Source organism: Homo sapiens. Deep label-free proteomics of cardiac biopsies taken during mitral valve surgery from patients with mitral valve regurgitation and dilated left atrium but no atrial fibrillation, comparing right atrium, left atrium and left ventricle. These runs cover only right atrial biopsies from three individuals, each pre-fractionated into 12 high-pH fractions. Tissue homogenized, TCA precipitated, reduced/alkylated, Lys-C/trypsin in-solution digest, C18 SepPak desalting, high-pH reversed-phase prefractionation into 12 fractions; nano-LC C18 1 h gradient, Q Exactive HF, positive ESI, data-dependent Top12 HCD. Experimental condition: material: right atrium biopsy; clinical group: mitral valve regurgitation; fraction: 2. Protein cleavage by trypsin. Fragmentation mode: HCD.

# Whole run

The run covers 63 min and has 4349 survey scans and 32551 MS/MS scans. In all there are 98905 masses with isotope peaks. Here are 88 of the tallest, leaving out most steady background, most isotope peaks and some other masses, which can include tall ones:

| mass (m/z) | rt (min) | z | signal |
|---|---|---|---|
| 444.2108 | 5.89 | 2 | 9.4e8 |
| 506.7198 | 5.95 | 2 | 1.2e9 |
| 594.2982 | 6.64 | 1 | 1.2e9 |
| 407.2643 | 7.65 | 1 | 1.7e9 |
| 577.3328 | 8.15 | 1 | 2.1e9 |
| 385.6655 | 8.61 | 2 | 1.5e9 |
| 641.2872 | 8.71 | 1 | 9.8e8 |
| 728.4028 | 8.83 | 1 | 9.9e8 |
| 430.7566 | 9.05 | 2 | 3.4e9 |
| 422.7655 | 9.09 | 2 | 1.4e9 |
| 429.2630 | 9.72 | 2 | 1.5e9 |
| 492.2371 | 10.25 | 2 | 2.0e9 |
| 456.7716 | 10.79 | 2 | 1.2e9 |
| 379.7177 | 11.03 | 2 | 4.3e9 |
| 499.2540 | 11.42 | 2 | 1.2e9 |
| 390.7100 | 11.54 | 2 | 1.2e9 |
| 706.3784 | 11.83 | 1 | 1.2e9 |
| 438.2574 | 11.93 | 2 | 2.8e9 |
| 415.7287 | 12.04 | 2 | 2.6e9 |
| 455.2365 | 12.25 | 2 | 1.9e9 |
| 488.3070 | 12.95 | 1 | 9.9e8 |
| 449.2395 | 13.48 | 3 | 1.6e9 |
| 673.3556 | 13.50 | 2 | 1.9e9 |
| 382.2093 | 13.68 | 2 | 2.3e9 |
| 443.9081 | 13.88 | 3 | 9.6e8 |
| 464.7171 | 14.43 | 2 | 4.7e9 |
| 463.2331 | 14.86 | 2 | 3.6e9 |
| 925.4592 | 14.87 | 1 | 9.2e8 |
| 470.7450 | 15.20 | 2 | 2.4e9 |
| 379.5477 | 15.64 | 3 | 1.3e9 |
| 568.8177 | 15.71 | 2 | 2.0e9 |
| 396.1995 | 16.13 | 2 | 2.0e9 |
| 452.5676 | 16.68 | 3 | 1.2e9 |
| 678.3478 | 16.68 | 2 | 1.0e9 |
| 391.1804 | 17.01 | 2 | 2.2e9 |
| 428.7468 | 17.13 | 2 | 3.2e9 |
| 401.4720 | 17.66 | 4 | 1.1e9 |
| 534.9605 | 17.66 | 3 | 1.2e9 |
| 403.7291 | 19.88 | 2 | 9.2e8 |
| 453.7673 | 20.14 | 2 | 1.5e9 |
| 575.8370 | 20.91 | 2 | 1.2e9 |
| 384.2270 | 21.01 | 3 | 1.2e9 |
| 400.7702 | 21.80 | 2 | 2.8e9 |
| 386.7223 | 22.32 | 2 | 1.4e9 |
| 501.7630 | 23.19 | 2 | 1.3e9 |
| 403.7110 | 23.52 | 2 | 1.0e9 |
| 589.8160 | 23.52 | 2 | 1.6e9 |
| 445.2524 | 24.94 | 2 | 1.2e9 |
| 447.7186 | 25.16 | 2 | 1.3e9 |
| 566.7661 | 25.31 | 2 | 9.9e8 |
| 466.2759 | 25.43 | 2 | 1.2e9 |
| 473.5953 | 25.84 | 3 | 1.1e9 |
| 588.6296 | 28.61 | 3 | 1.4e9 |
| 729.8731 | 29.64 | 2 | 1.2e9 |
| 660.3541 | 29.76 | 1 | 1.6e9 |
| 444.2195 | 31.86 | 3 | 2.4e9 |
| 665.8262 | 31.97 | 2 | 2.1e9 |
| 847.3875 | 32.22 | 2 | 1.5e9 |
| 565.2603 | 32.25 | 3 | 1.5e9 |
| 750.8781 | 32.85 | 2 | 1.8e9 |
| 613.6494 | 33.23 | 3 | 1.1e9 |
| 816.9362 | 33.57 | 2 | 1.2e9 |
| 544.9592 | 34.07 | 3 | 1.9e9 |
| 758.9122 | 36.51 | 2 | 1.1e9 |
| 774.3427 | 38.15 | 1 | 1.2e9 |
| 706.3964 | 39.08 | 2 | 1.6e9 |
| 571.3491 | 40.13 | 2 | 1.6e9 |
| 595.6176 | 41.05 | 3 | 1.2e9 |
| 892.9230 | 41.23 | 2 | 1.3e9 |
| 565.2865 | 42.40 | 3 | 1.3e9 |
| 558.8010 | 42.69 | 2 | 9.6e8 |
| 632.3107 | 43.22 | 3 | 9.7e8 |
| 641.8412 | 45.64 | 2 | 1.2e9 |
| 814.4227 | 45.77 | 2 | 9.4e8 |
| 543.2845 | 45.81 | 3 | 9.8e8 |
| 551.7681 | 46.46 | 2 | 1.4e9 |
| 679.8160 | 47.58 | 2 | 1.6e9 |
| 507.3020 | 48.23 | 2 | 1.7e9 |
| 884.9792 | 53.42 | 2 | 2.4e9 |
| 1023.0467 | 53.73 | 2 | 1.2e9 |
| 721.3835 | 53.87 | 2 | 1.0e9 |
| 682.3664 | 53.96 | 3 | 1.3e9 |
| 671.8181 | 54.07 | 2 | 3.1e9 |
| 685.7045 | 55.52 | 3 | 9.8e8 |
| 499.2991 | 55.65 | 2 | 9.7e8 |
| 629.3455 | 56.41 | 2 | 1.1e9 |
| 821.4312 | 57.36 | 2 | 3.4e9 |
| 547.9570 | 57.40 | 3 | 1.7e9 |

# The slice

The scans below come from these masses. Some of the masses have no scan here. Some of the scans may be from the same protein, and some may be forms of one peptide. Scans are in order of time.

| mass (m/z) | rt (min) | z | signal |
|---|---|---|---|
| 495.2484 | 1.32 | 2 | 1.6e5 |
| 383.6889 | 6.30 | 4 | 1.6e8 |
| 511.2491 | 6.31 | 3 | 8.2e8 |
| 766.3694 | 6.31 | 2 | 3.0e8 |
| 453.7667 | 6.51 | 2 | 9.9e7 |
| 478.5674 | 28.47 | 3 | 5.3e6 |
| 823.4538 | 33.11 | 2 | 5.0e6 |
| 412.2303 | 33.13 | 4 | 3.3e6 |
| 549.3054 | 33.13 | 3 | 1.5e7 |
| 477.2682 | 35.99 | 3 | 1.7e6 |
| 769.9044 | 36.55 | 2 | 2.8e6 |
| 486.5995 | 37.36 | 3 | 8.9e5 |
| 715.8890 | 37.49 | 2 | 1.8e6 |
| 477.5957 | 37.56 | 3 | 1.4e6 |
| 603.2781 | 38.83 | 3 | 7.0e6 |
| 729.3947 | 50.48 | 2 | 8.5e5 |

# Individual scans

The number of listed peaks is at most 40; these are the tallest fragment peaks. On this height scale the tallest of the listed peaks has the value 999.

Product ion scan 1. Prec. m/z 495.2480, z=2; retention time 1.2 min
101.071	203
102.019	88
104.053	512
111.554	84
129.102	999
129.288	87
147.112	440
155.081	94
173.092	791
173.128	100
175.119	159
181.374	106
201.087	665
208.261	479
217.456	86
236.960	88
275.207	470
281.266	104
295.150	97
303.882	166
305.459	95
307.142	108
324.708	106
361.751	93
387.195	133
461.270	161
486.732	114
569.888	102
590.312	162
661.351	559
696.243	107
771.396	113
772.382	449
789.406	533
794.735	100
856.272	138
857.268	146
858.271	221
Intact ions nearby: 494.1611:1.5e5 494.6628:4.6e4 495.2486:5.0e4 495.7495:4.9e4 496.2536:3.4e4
Assignment: AEQAEADKK (prob. 98%)
Protein: Tropomyosin alpha-1 chain (TPM1, P09493) (or a close relative)
Peak identities: 147.112 (y1) | 275.207 (y2) | 461.270 (y4) | 590.312 (y5) | 661.351 (y6) | 789.406 (y7) | 201.087 (b2) | 129.102 (y1-H2O) | 771.396 (y7-H2O) | 772.382 (y7-NH3) | 173.092 (a2) | 486.732 (p-NH3^2) | 101.071 (immonium Q)

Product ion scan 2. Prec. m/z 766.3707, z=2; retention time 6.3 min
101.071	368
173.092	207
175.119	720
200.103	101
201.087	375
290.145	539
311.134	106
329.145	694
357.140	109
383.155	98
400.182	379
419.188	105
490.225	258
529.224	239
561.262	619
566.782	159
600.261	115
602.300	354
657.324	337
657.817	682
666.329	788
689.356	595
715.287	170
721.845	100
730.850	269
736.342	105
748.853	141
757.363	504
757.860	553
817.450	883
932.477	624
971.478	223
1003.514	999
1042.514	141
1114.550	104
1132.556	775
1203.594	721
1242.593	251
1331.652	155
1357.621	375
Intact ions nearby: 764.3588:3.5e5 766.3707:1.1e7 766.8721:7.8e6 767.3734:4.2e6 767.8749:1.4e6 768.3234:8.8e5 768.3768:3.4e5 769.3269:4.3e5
Compared with scan 1, the neutral mass is about 542.25 Da heavier. Recurring here: scan 1's b2. Moved by the same mass: that scan's y1 to 689.356 (y6 here), y2 to 817.450 (y7 here), y4 to 1003.514 (y9 here), y5 to 1132.556 (y10 here), y6 to 1203.594 (y11 here).
Assignment: AEQAEADKKAAEDR (prob. 99%)
Protein: Tropomyosin alpha-1 chain (TPM1, P09493)
Peak identities: 175.119 (y1) | 290.145 (y2) | 419.188 (y3) | 490.225 (y4) | 561.262 (y5) | 689.356 (y6) | 817.450 (y7) | 932.477 (y8) | 1003.514 (y9) | 1132.556 (y10) | 566.782 (y10^2) | 1203.594 (y11) | 602.300 (y11^2) | 1331.652 (y12) | 666.329 (y12^2) | 730.850 (y13^2) | 201.087 (b2) | 329.145 (b3) | 400.182 (b4) | 529.224 (b5) | 600.261 (b6) | 715.287 (b7) | 971.478 (b9) | 1042.514 (b10) | 1242.593 (b12) | 1357.621 (b13) | 1114.550 (y10-H2O) | 657.324 (y12-H2O^2) | 657.817 (y12-NH3^2) | 721.845 (y13-H2O^2) | 311.134 (b3-H2O) | 383.155 (b4-NH3) | 173.092 (a2) | 757.363 (p-H2O^2) | 757.860 (p-NH3^2) | 200.103 (int QA) | 101.071 (immonium Q)

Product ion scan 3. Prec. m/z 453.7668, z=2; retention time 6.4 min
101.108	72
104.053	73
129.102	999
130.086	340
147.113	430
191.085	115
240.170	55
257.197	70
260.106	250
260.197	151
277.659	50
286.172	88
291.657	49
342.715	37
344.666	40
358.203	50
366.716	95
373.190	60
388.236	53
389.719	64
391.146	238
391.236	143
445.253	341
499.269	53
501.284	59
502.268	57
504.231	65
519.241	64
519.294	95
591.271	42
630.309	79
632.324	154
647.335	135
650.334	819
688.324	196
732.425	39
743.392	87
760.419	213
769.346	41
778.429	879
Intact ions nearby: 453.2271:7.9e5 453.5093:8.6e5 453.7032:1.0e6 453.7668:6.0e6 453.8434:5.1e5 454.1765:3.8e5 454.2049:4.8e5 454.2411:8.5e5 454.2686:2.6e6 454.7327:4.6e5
Assignment: KKMQMLK (prob. 99%)
Protein: Tropomyosin alpha-1 chain (TPM1, P09493) (or a close relative)
Peak identities: 147.113 (y1) | 260.197 (y2) | 391.236 (y3) | 519.294 (y4) | 650.334 (y5) | 778.429 (y6) | 389.719 (y6^2) | 257.197 (b2) | 388.236 (b3) | 647.335 (b5) | 760.419 (b6) | 129.102 (y1-H2O) | 130.086 (y1-NH3) | 501.284 (y4-H2O) | 502.268 (y4-NH3) | 240.170 (b2-NH3) | 499.269 (b4-NH3) | 630.309 (b5-NH3) | 743.392 (b6-NH3) | 101.108 (a1) | 732.425 (a6) | 445.253 (p-NH3^2) | 260.106 (int MQ) | 373.190 (int QML) | 391.146 (int MQM) | 504.231 (int MQML) | 519.241 (int KMQM) | 104.053 (immonium M)

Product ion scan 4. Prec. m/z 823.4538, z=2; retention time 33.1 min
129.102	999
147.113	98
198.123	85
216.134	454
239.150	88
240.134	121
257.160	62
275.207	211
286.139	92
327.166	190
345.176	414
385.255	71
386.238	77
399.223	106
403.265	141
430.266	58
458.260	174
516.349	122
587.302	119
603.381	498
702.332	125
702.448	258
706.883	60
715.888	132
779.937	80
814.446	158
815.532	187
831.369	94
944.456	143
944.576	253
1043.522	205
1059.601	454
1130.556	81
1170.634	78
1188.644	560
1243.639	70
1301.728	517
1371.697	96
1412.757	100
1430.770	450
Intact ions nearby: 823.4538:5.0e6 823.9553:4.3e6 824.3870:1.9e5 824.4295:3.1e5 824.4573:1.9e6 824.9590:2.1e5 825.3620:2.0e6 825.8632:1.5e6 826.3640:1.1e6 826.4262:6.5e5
Assignment: SKQ(deam)LEDELVSLQKK (prob. 99%)
Protein: Tropomyosin alpha-1 chain (TPM1, P09493)
Peak identities: 147.113 (y1) | 275.207 (y2) | 403.265 (y3) | 516.349 (y4) | 603.381 (y5) | 702.448 (y6) | 815.532 (y7) | 944.576 (y8) | 1059.601 (y9) | 1188.644 (y10) | 1301.728 (y11) | 1430.770 (y12) | 715.888 (y12^2) | 779.937 (y13^2) | 216.134 (b2) | 345.176 (b3) | 458.260 (b4) | 587.302 (b5) | 702.332 (b6) | 831.369 (b7) | 944.456 (b8) | 1043.522 (b9) | 1130.556 (b10) | 1243.639 (b11) | 1371.697 (b12) | 129.102 (y1-H2O) | 385.255 (y3-H2O) | 386.238 (y3-NH3) | 1170.634 (y10-H2O) | 1412.757 (y12-H2O) | 706.883 (y12-H2O^2) | 198.123 (b2-H2O) | 327.166 (b3-H2O) | 430.266 (a4) | 814.446 (p-H2O^2) | 257.160 (int QK)

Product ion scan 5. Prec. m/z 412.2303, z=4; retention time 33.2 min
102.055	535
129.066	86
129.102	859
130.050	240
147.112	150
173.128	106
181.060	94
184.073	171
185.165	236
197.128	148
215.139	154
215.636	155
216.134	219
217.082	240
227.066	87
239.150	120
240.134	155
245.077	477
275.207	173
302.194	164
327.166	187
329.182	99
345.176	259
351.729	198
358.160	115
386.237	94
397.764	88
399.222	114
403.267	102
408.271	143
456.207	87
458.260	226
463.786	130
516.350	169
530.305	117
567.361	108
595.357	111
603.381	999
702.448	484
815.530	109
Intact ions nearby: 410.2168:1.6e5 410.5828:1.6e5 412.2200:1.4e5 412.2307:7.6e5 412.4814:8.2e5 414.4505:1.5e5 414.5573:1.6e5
Same neutral mass as scan 4, at another charge and at about the same time. The peaks in common include that scan's b4, y1, y2, y3, y4, y5, y6 and y7.
Assignment: SKQ(deam)LEDELVSLQKK (prob. 99%)
Protein: Tropomyosin alpha-1 chain (TPM1, P09493)
Peak identities: 147.112 (y1) | 275.207 (y2) | 403.267 (y3) | 516.350 (y4) | 603.381 (y5) | 302.194 (y5^2) | 702.448 (y6) | 351.729 (y6^2) | 815.530 (y7) | 408.271 (y7^2) | 530.305 (y9^2) | 216.134 (b2) | 345.176 (b3) | 458.260 (b4) | 129.102 (y1-H2O) | 386.237 (y3-NH3) | 463.786 (y8-H2O^2) | 327.166 (b3-H2O) | 217.082 (int ED-CO) | 227.066 (int ED-H2O) | 245.077 (int ED) | 329.182 (int SLQ) | 358.160 (int LED) | 102.055 (immonium E)

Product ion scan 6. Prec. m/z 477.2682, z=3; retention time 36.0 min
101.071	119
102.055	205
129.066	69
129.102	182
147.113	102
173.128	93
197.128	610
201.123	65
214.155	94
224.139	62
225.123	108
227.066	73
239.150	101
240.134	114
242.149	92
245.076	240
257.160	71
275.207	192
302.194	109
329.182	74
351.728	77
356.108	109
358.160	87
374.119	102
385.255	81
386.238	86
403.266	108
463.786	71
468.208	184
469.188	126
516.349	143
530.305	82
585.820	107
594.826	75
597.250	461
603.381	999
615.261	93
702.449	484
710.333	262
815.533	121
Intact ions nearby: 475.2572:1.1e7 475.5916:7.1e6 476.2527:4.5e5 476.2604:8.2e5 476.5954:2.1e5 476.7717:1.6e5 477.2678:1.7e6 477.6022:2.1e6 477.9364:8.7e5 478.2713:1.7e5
Relative to scan 5, the neutral mass is about 216.11 Da lighter. Shared peaks include scan 5's y3, y4, y5, y5^2, y6, y6^2, y7 and y9^2. Shifted by that mass: that scan's b4 to 242.149 (b2 here).
Assignment: QLEDELVSLQKK (prob. 99%)
Protein: Tropomyosin alpha-1 chain (TPM1, P09493)
Peak identities: 147.113 (y1) | 275.207 (y2) | 403.266 (y3) | 516.349 (y4) | 603.381 (y5) | 302.194 (y5^2) | 702.449 (y6) | 351.728 (y6^2) | 815.533 (y7) | 530.305 (y9^2) | 594.826 (y10^2) | 242.149 (b2) | 615.261 (b5) | 129.102 (y1-H2O) | 385.255 (y3-H2O) | 386.238 (y3-NH3) | 463.786 (y8-H2O^2) | 585.820 (y10-H2O^2) | 224.139 (b2-H2O) | 225.123 (b2-NH3) | 468.208 (b4-H2O) | 469.188 (b4-NH3) | 597.250 (b5-H2O) | 710.333 (b6-H2O) | 101.071 (a1) | 214.155 (a2) | 173.128 (int SL-CO) | 201.123 (int SL) | 227.066 (int ED-H2O) | 245.076 (int ED) | 257.160 (int QK) | 329.182 (int SLQ) | 356.108 (int EDE-H2O) | 358.160 (int LED) | 374.119 (int EDE) | 102.055 (immonium E)

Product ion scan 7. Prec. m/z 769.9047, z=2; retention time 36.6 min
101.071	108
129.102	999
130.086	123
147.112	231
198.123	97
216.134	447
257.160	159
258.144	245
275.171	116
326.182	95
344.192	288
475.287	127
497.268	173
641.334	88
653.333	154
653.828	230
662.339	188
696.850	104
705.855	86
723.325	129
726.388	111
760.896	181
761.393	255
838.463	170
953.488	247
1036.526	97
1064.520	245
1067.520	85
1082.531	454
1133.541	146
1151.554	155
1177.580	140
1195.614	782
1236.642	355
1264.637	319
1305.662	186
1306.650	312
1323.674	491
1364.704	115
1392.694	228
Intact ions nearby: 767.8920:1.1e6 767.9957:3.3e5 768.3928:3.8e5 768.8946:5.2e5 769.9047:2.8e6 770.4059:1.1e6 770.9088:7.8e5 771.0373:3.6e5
Relative to scan 4, the neutral mass is about 107.10 Da lighter. Recurring here: scan 4's b2 and y1. Moved by the same mass, divided by the ion's charge: scan 4's y12 to 1323.674 (y11 here), y12^2 to 662.339 (y11^2 here), y13^2 to 726.388 (y12^2 here).
Assignment: SKQLEDELVSLQK, carrying a sodium ion in place of a proton (+21.982 Da) at an undetermined site (prob. 90%)
Protein: Tropomyosin alpha-1 chain (TPM1, P09493)
Peak identities: 147.112 (y1) | 275.171 (y2) | 475.287 (y4) | 838.463 (y7) | 953.488 (y8) | 1082.531 (y9) | 1195.614 (y10) | 1323.674 (y11) | 662.339 (y11^2) | 726.388 (y12^2) | 216.134 (b2) | 344.192 (b3) | 1064.520 (b9) | 1151.554 (b10) | 1264.637 (b11) | 1392.694 (b12) | 696.850 (b12^2) | 129.102 (y1-H2O) | 130.086 (y1-NH3) | 257.160 (y2-H2O) | 258.144 (y2-NH3) | 1305.662 (y11-H2O) | 1306.650 (y11-NH3) | 653.333 (y11-H2O^2) | 653.828 (y11-NH3^2) | 198.123 (b2-H2O) | 326.182 (b3-H2O) | 1133.541 (b10-H2O) | 1036.526 (a9) | 1236.642 (a11) | 1364.704 (a12) | 760.896 (p-H2O^2) | 761.393 (p-NH3^2) | 101.071 (immonium Q)

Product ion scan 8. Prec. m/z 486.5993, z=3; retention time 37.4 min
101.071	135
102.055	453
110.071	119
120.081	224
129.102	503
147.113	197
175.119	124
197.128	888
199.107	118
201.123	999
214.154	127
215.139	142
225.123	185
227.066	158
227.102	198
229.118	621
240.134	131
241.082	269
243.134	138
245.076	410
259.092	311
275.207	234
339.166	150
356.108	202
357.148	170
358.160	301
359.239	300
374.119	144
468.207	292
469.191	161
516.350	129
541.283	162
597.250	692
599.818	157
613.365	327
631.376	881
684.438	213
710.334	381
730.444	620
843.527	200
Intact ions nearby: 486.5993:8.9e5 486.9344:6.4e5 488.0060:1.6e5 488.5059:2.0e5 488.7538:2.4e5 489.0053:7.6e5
Relative to scan 6, this peptide measures about 27.99 Da heavier. The peaks in common include that scan's y1, y2 and y4. Moved by the same mass: scan 6's y5 to 631.376, y6 to 730.444, y7 to 843.527.
Assignment: QLEDELVS(fo)LQKK (prob. 90%)
Protein: Tropomyosin alpha-1 chain (TPM1, P09493)
Peak identities: 147.113 (y1) | 275.207 (y2) | 516.350 (y4) | 631.376 (y5) | 730.444 (y6) | 843.527 (y7) | 129.102 (y1-H2O) | 613.365 (y5-H2O) | 599.818 (y10-H2O^2) | 225.123 (b2-NH3) | 468.207 (b4-H2O) | 469.191 (b4-NH3) | 597.250 (b5-H2O) | 710.334 (b6-H2O) | 101.071 (a1) | 214.154 (a2) | 356.108 (int EDE-H2O) | 358.160 (int LED) | 374.119 (int EDE) | 102.055 (immonium E)

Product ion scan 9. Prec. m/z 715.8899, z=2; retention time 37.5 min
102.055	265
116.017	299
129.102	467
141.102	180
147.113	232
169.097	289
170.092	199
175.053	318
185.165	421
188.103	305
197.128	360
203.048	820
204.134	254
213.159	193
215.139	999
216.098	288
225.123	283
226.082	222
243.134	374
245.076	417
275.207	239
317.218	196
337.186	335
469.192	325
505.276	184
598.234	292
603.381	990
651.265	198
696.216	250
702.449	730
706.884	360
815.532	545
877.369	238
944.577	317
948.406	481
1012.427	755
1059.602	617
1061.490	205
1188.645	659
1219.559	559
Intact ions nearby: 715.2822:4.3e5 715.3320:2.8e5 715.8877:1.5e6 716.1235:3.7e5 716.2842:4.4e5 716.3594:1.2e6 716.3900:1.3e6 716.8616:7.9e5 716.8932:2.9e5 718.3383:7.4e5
Compared with scan 6, this peptide measures about 0.98 Da heavier. Recurring here: scan 6's y1, y2, y5, y6 and y7. Shifted by that mass: scan 6's b2 to 243.134.
Assignment: Q(deam)LEDELVSLQKK (prob. 98%)
Protein: Tropomyosin alpha-1 chain (TPM1, P09493)
Peak identities: 147.113 (y1) | 275.207 (y2) | 603.381 (y5) | 702.449 (y6) | 815.532 (y7) | 944.577 (y8) | 1059.602 (y9) | 1188.645 (y10) | 243.134 (b2) | 129.102 (y1-H2O) | 225.123 (b2-H2O) | 469.192 (b4-H2O) | 598.234 (b5-H2O) | 102.055 (a1) | 215.139 (a2) | 706.884 (p-H2O^2) | 185.165 (int LV-CO) | 213.159 (int LV) | 245.076 (int ED)

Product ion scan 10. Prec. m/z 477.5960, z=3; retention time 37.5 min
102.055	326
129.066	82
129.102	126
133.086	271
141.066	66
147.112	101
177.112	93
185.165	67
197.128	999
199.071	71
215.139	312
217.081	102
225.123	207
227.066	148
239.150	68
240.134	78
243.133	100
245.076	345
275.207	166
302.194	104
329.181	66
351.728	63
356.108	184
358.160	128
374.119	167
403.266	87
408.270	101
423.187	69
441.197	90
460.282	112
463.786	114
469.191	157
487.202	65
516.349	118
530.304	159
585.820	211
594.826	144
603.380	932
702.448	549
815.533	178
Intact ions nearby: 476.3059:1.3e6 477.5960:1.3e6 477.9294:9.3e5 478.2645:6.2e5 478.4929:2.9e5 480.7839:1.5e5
The same neutral mass as scan 9, in a different charge state and at about the same time. The peaks in common include scan 9's b2, y1, y2, y5, y6 and y7.
Assignment: Q(deam)LEDELVSLQKK (prob. 98%)
Protein: Tropomyosin alpha-1 chain (TPM1, P09493)
Peak identities: 147.112 (y1) | 275.207 (y2) | 403.266 (y3) | 516.349 (y4) | 603.380 (y5) | 302.194 (y5^2) | 702.448 (y6) | 351.728 (y6^2) | 815.533 (y7) | 408.270 (y7^2) | 530.304 (y9^2) | 594.826 (y10^2) | 243.133 (b2) | 487.202 (b4) | 129.102 (y1-H2O) | 463.786 (y8-H2O^2) | 585.820 (y10-H2O^2) | 225.123 (b2-H2O) | 469.191 (b4-H2O) | 102.055 (a1) | 215.139 (a2) | 217.081 (int ED-CO) | 227.066 (int ED-H2O) | 245.076 (int ED) | 329.181 (int SLQ) | 356.108 (int EDE-H2O) | 358.160 (int LED) | 374.119 (int EDE)

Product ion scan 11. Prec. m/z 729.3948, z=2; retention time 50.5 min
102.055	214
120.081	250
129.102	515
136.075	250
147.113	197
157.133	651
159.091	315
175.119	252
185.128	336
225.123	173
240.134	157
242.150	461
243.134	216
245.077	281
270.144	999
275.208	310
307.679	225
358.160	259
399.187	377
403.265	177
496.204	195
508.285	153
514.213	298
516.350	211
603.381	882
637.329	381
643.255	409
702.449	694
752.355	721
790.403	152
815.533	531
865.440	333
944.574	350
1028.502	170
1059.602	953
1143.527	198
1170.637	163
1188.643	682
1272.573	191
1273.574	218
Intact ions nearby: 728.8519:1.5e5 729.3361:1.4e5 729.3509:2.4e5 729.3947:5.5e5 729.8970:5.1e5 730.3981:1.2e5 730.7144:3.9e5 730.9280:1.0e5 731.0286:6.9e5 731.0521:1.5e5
The same neutral mass as scan 8, at another charge, but 13 min later. A modification may sit on another residue here, which would move the fragments between the two sites. The peaks in common include scan 8's y1, y2 and y4.
Assignment: (fo)-QLEDELVSLQKK (prob. 90%)
Protein: Tropomyosin alpha-1 chain (TPM1, P09493)
Peak identities: 147.113 (y1) | 275.208 (y2) | 403.265 (y3) | 516.350 (y4) | 603.381 (y5) | 702.449 (y6) | 815.533 (y7) | 944.574 (y8) | 1059.602 (y9) | 1188.643 (y10) | 270.144 (b2) | 399.187 (b3) | 514.213 (b4) | 643.255 (b5) | 129.102 (y1-H2O) | 1170.637 (y10-H2O) | 496.204 (b4-H2O) | 242.150 (a2) | 225.123 (int LE-H2O) | 243.134 (int LE) | 245.077 (int ED) | 358.160 (int LED) | 102.055 (immonium E)

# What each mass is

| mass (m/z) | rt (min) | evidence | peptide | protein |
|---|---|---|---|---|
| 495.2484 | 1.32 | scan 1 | AEQAEADKK | TPM1 (or a close relative) |
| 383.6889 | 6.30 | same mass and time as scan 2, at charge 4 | AEQAEADKKAAEDR | TPM1 |
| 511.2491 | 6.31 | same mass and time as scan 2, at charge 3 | AEQAEADKKAAEDR | TPM1 |
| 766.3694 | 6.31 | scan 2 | AEQAEADKKAAEDR | TPM1 |
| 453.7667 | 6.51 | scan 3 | KKMQMLK | TPM1 (or a close relative) |
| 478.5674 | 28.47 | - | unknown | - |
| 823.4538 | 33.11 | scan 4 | SKQ(deam)LEDELVSLQKK | TPM1 |
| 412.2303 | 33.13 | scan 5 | SKQ(deam)LEDELVSLQKK | TPM1 |
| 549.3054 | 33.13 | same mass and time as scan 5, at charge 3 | SKQ(deam)LEDELVSLQKK | TPM1 |
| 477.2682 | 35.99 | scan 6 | QLEDELVSLQKK | TPM1 |
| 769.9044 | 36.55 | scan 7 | SKQLEDELVSLQK + a sodium ion in place of a proton (+21.982 Da) (site open) | TPM1 |
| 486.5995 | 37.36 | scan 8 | QLEDELVS(fo)LQKK | TPM1 |
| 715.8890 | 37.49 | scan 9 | Q(deam)LEDELVSLQKK | TPM1 |
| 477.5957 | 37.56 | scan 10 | Q(deam)LEDELVSLQKK | TPM1 |
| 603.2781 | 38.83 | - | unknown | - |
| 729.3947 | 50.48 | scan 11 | (fo)-QLEDELVSLQKK | TPM1 |

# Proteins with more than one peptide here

- Scans 1, 2, 3, 4, 5, 6, 7, 8, 9, 10 and 11: 6 peptides of Tropomyosin alpha-1 chain (TPM1, P09493). These scans cover residues 6-12 and 22-49 of its 284 residues. 2 of the peptides could also come from a close relative.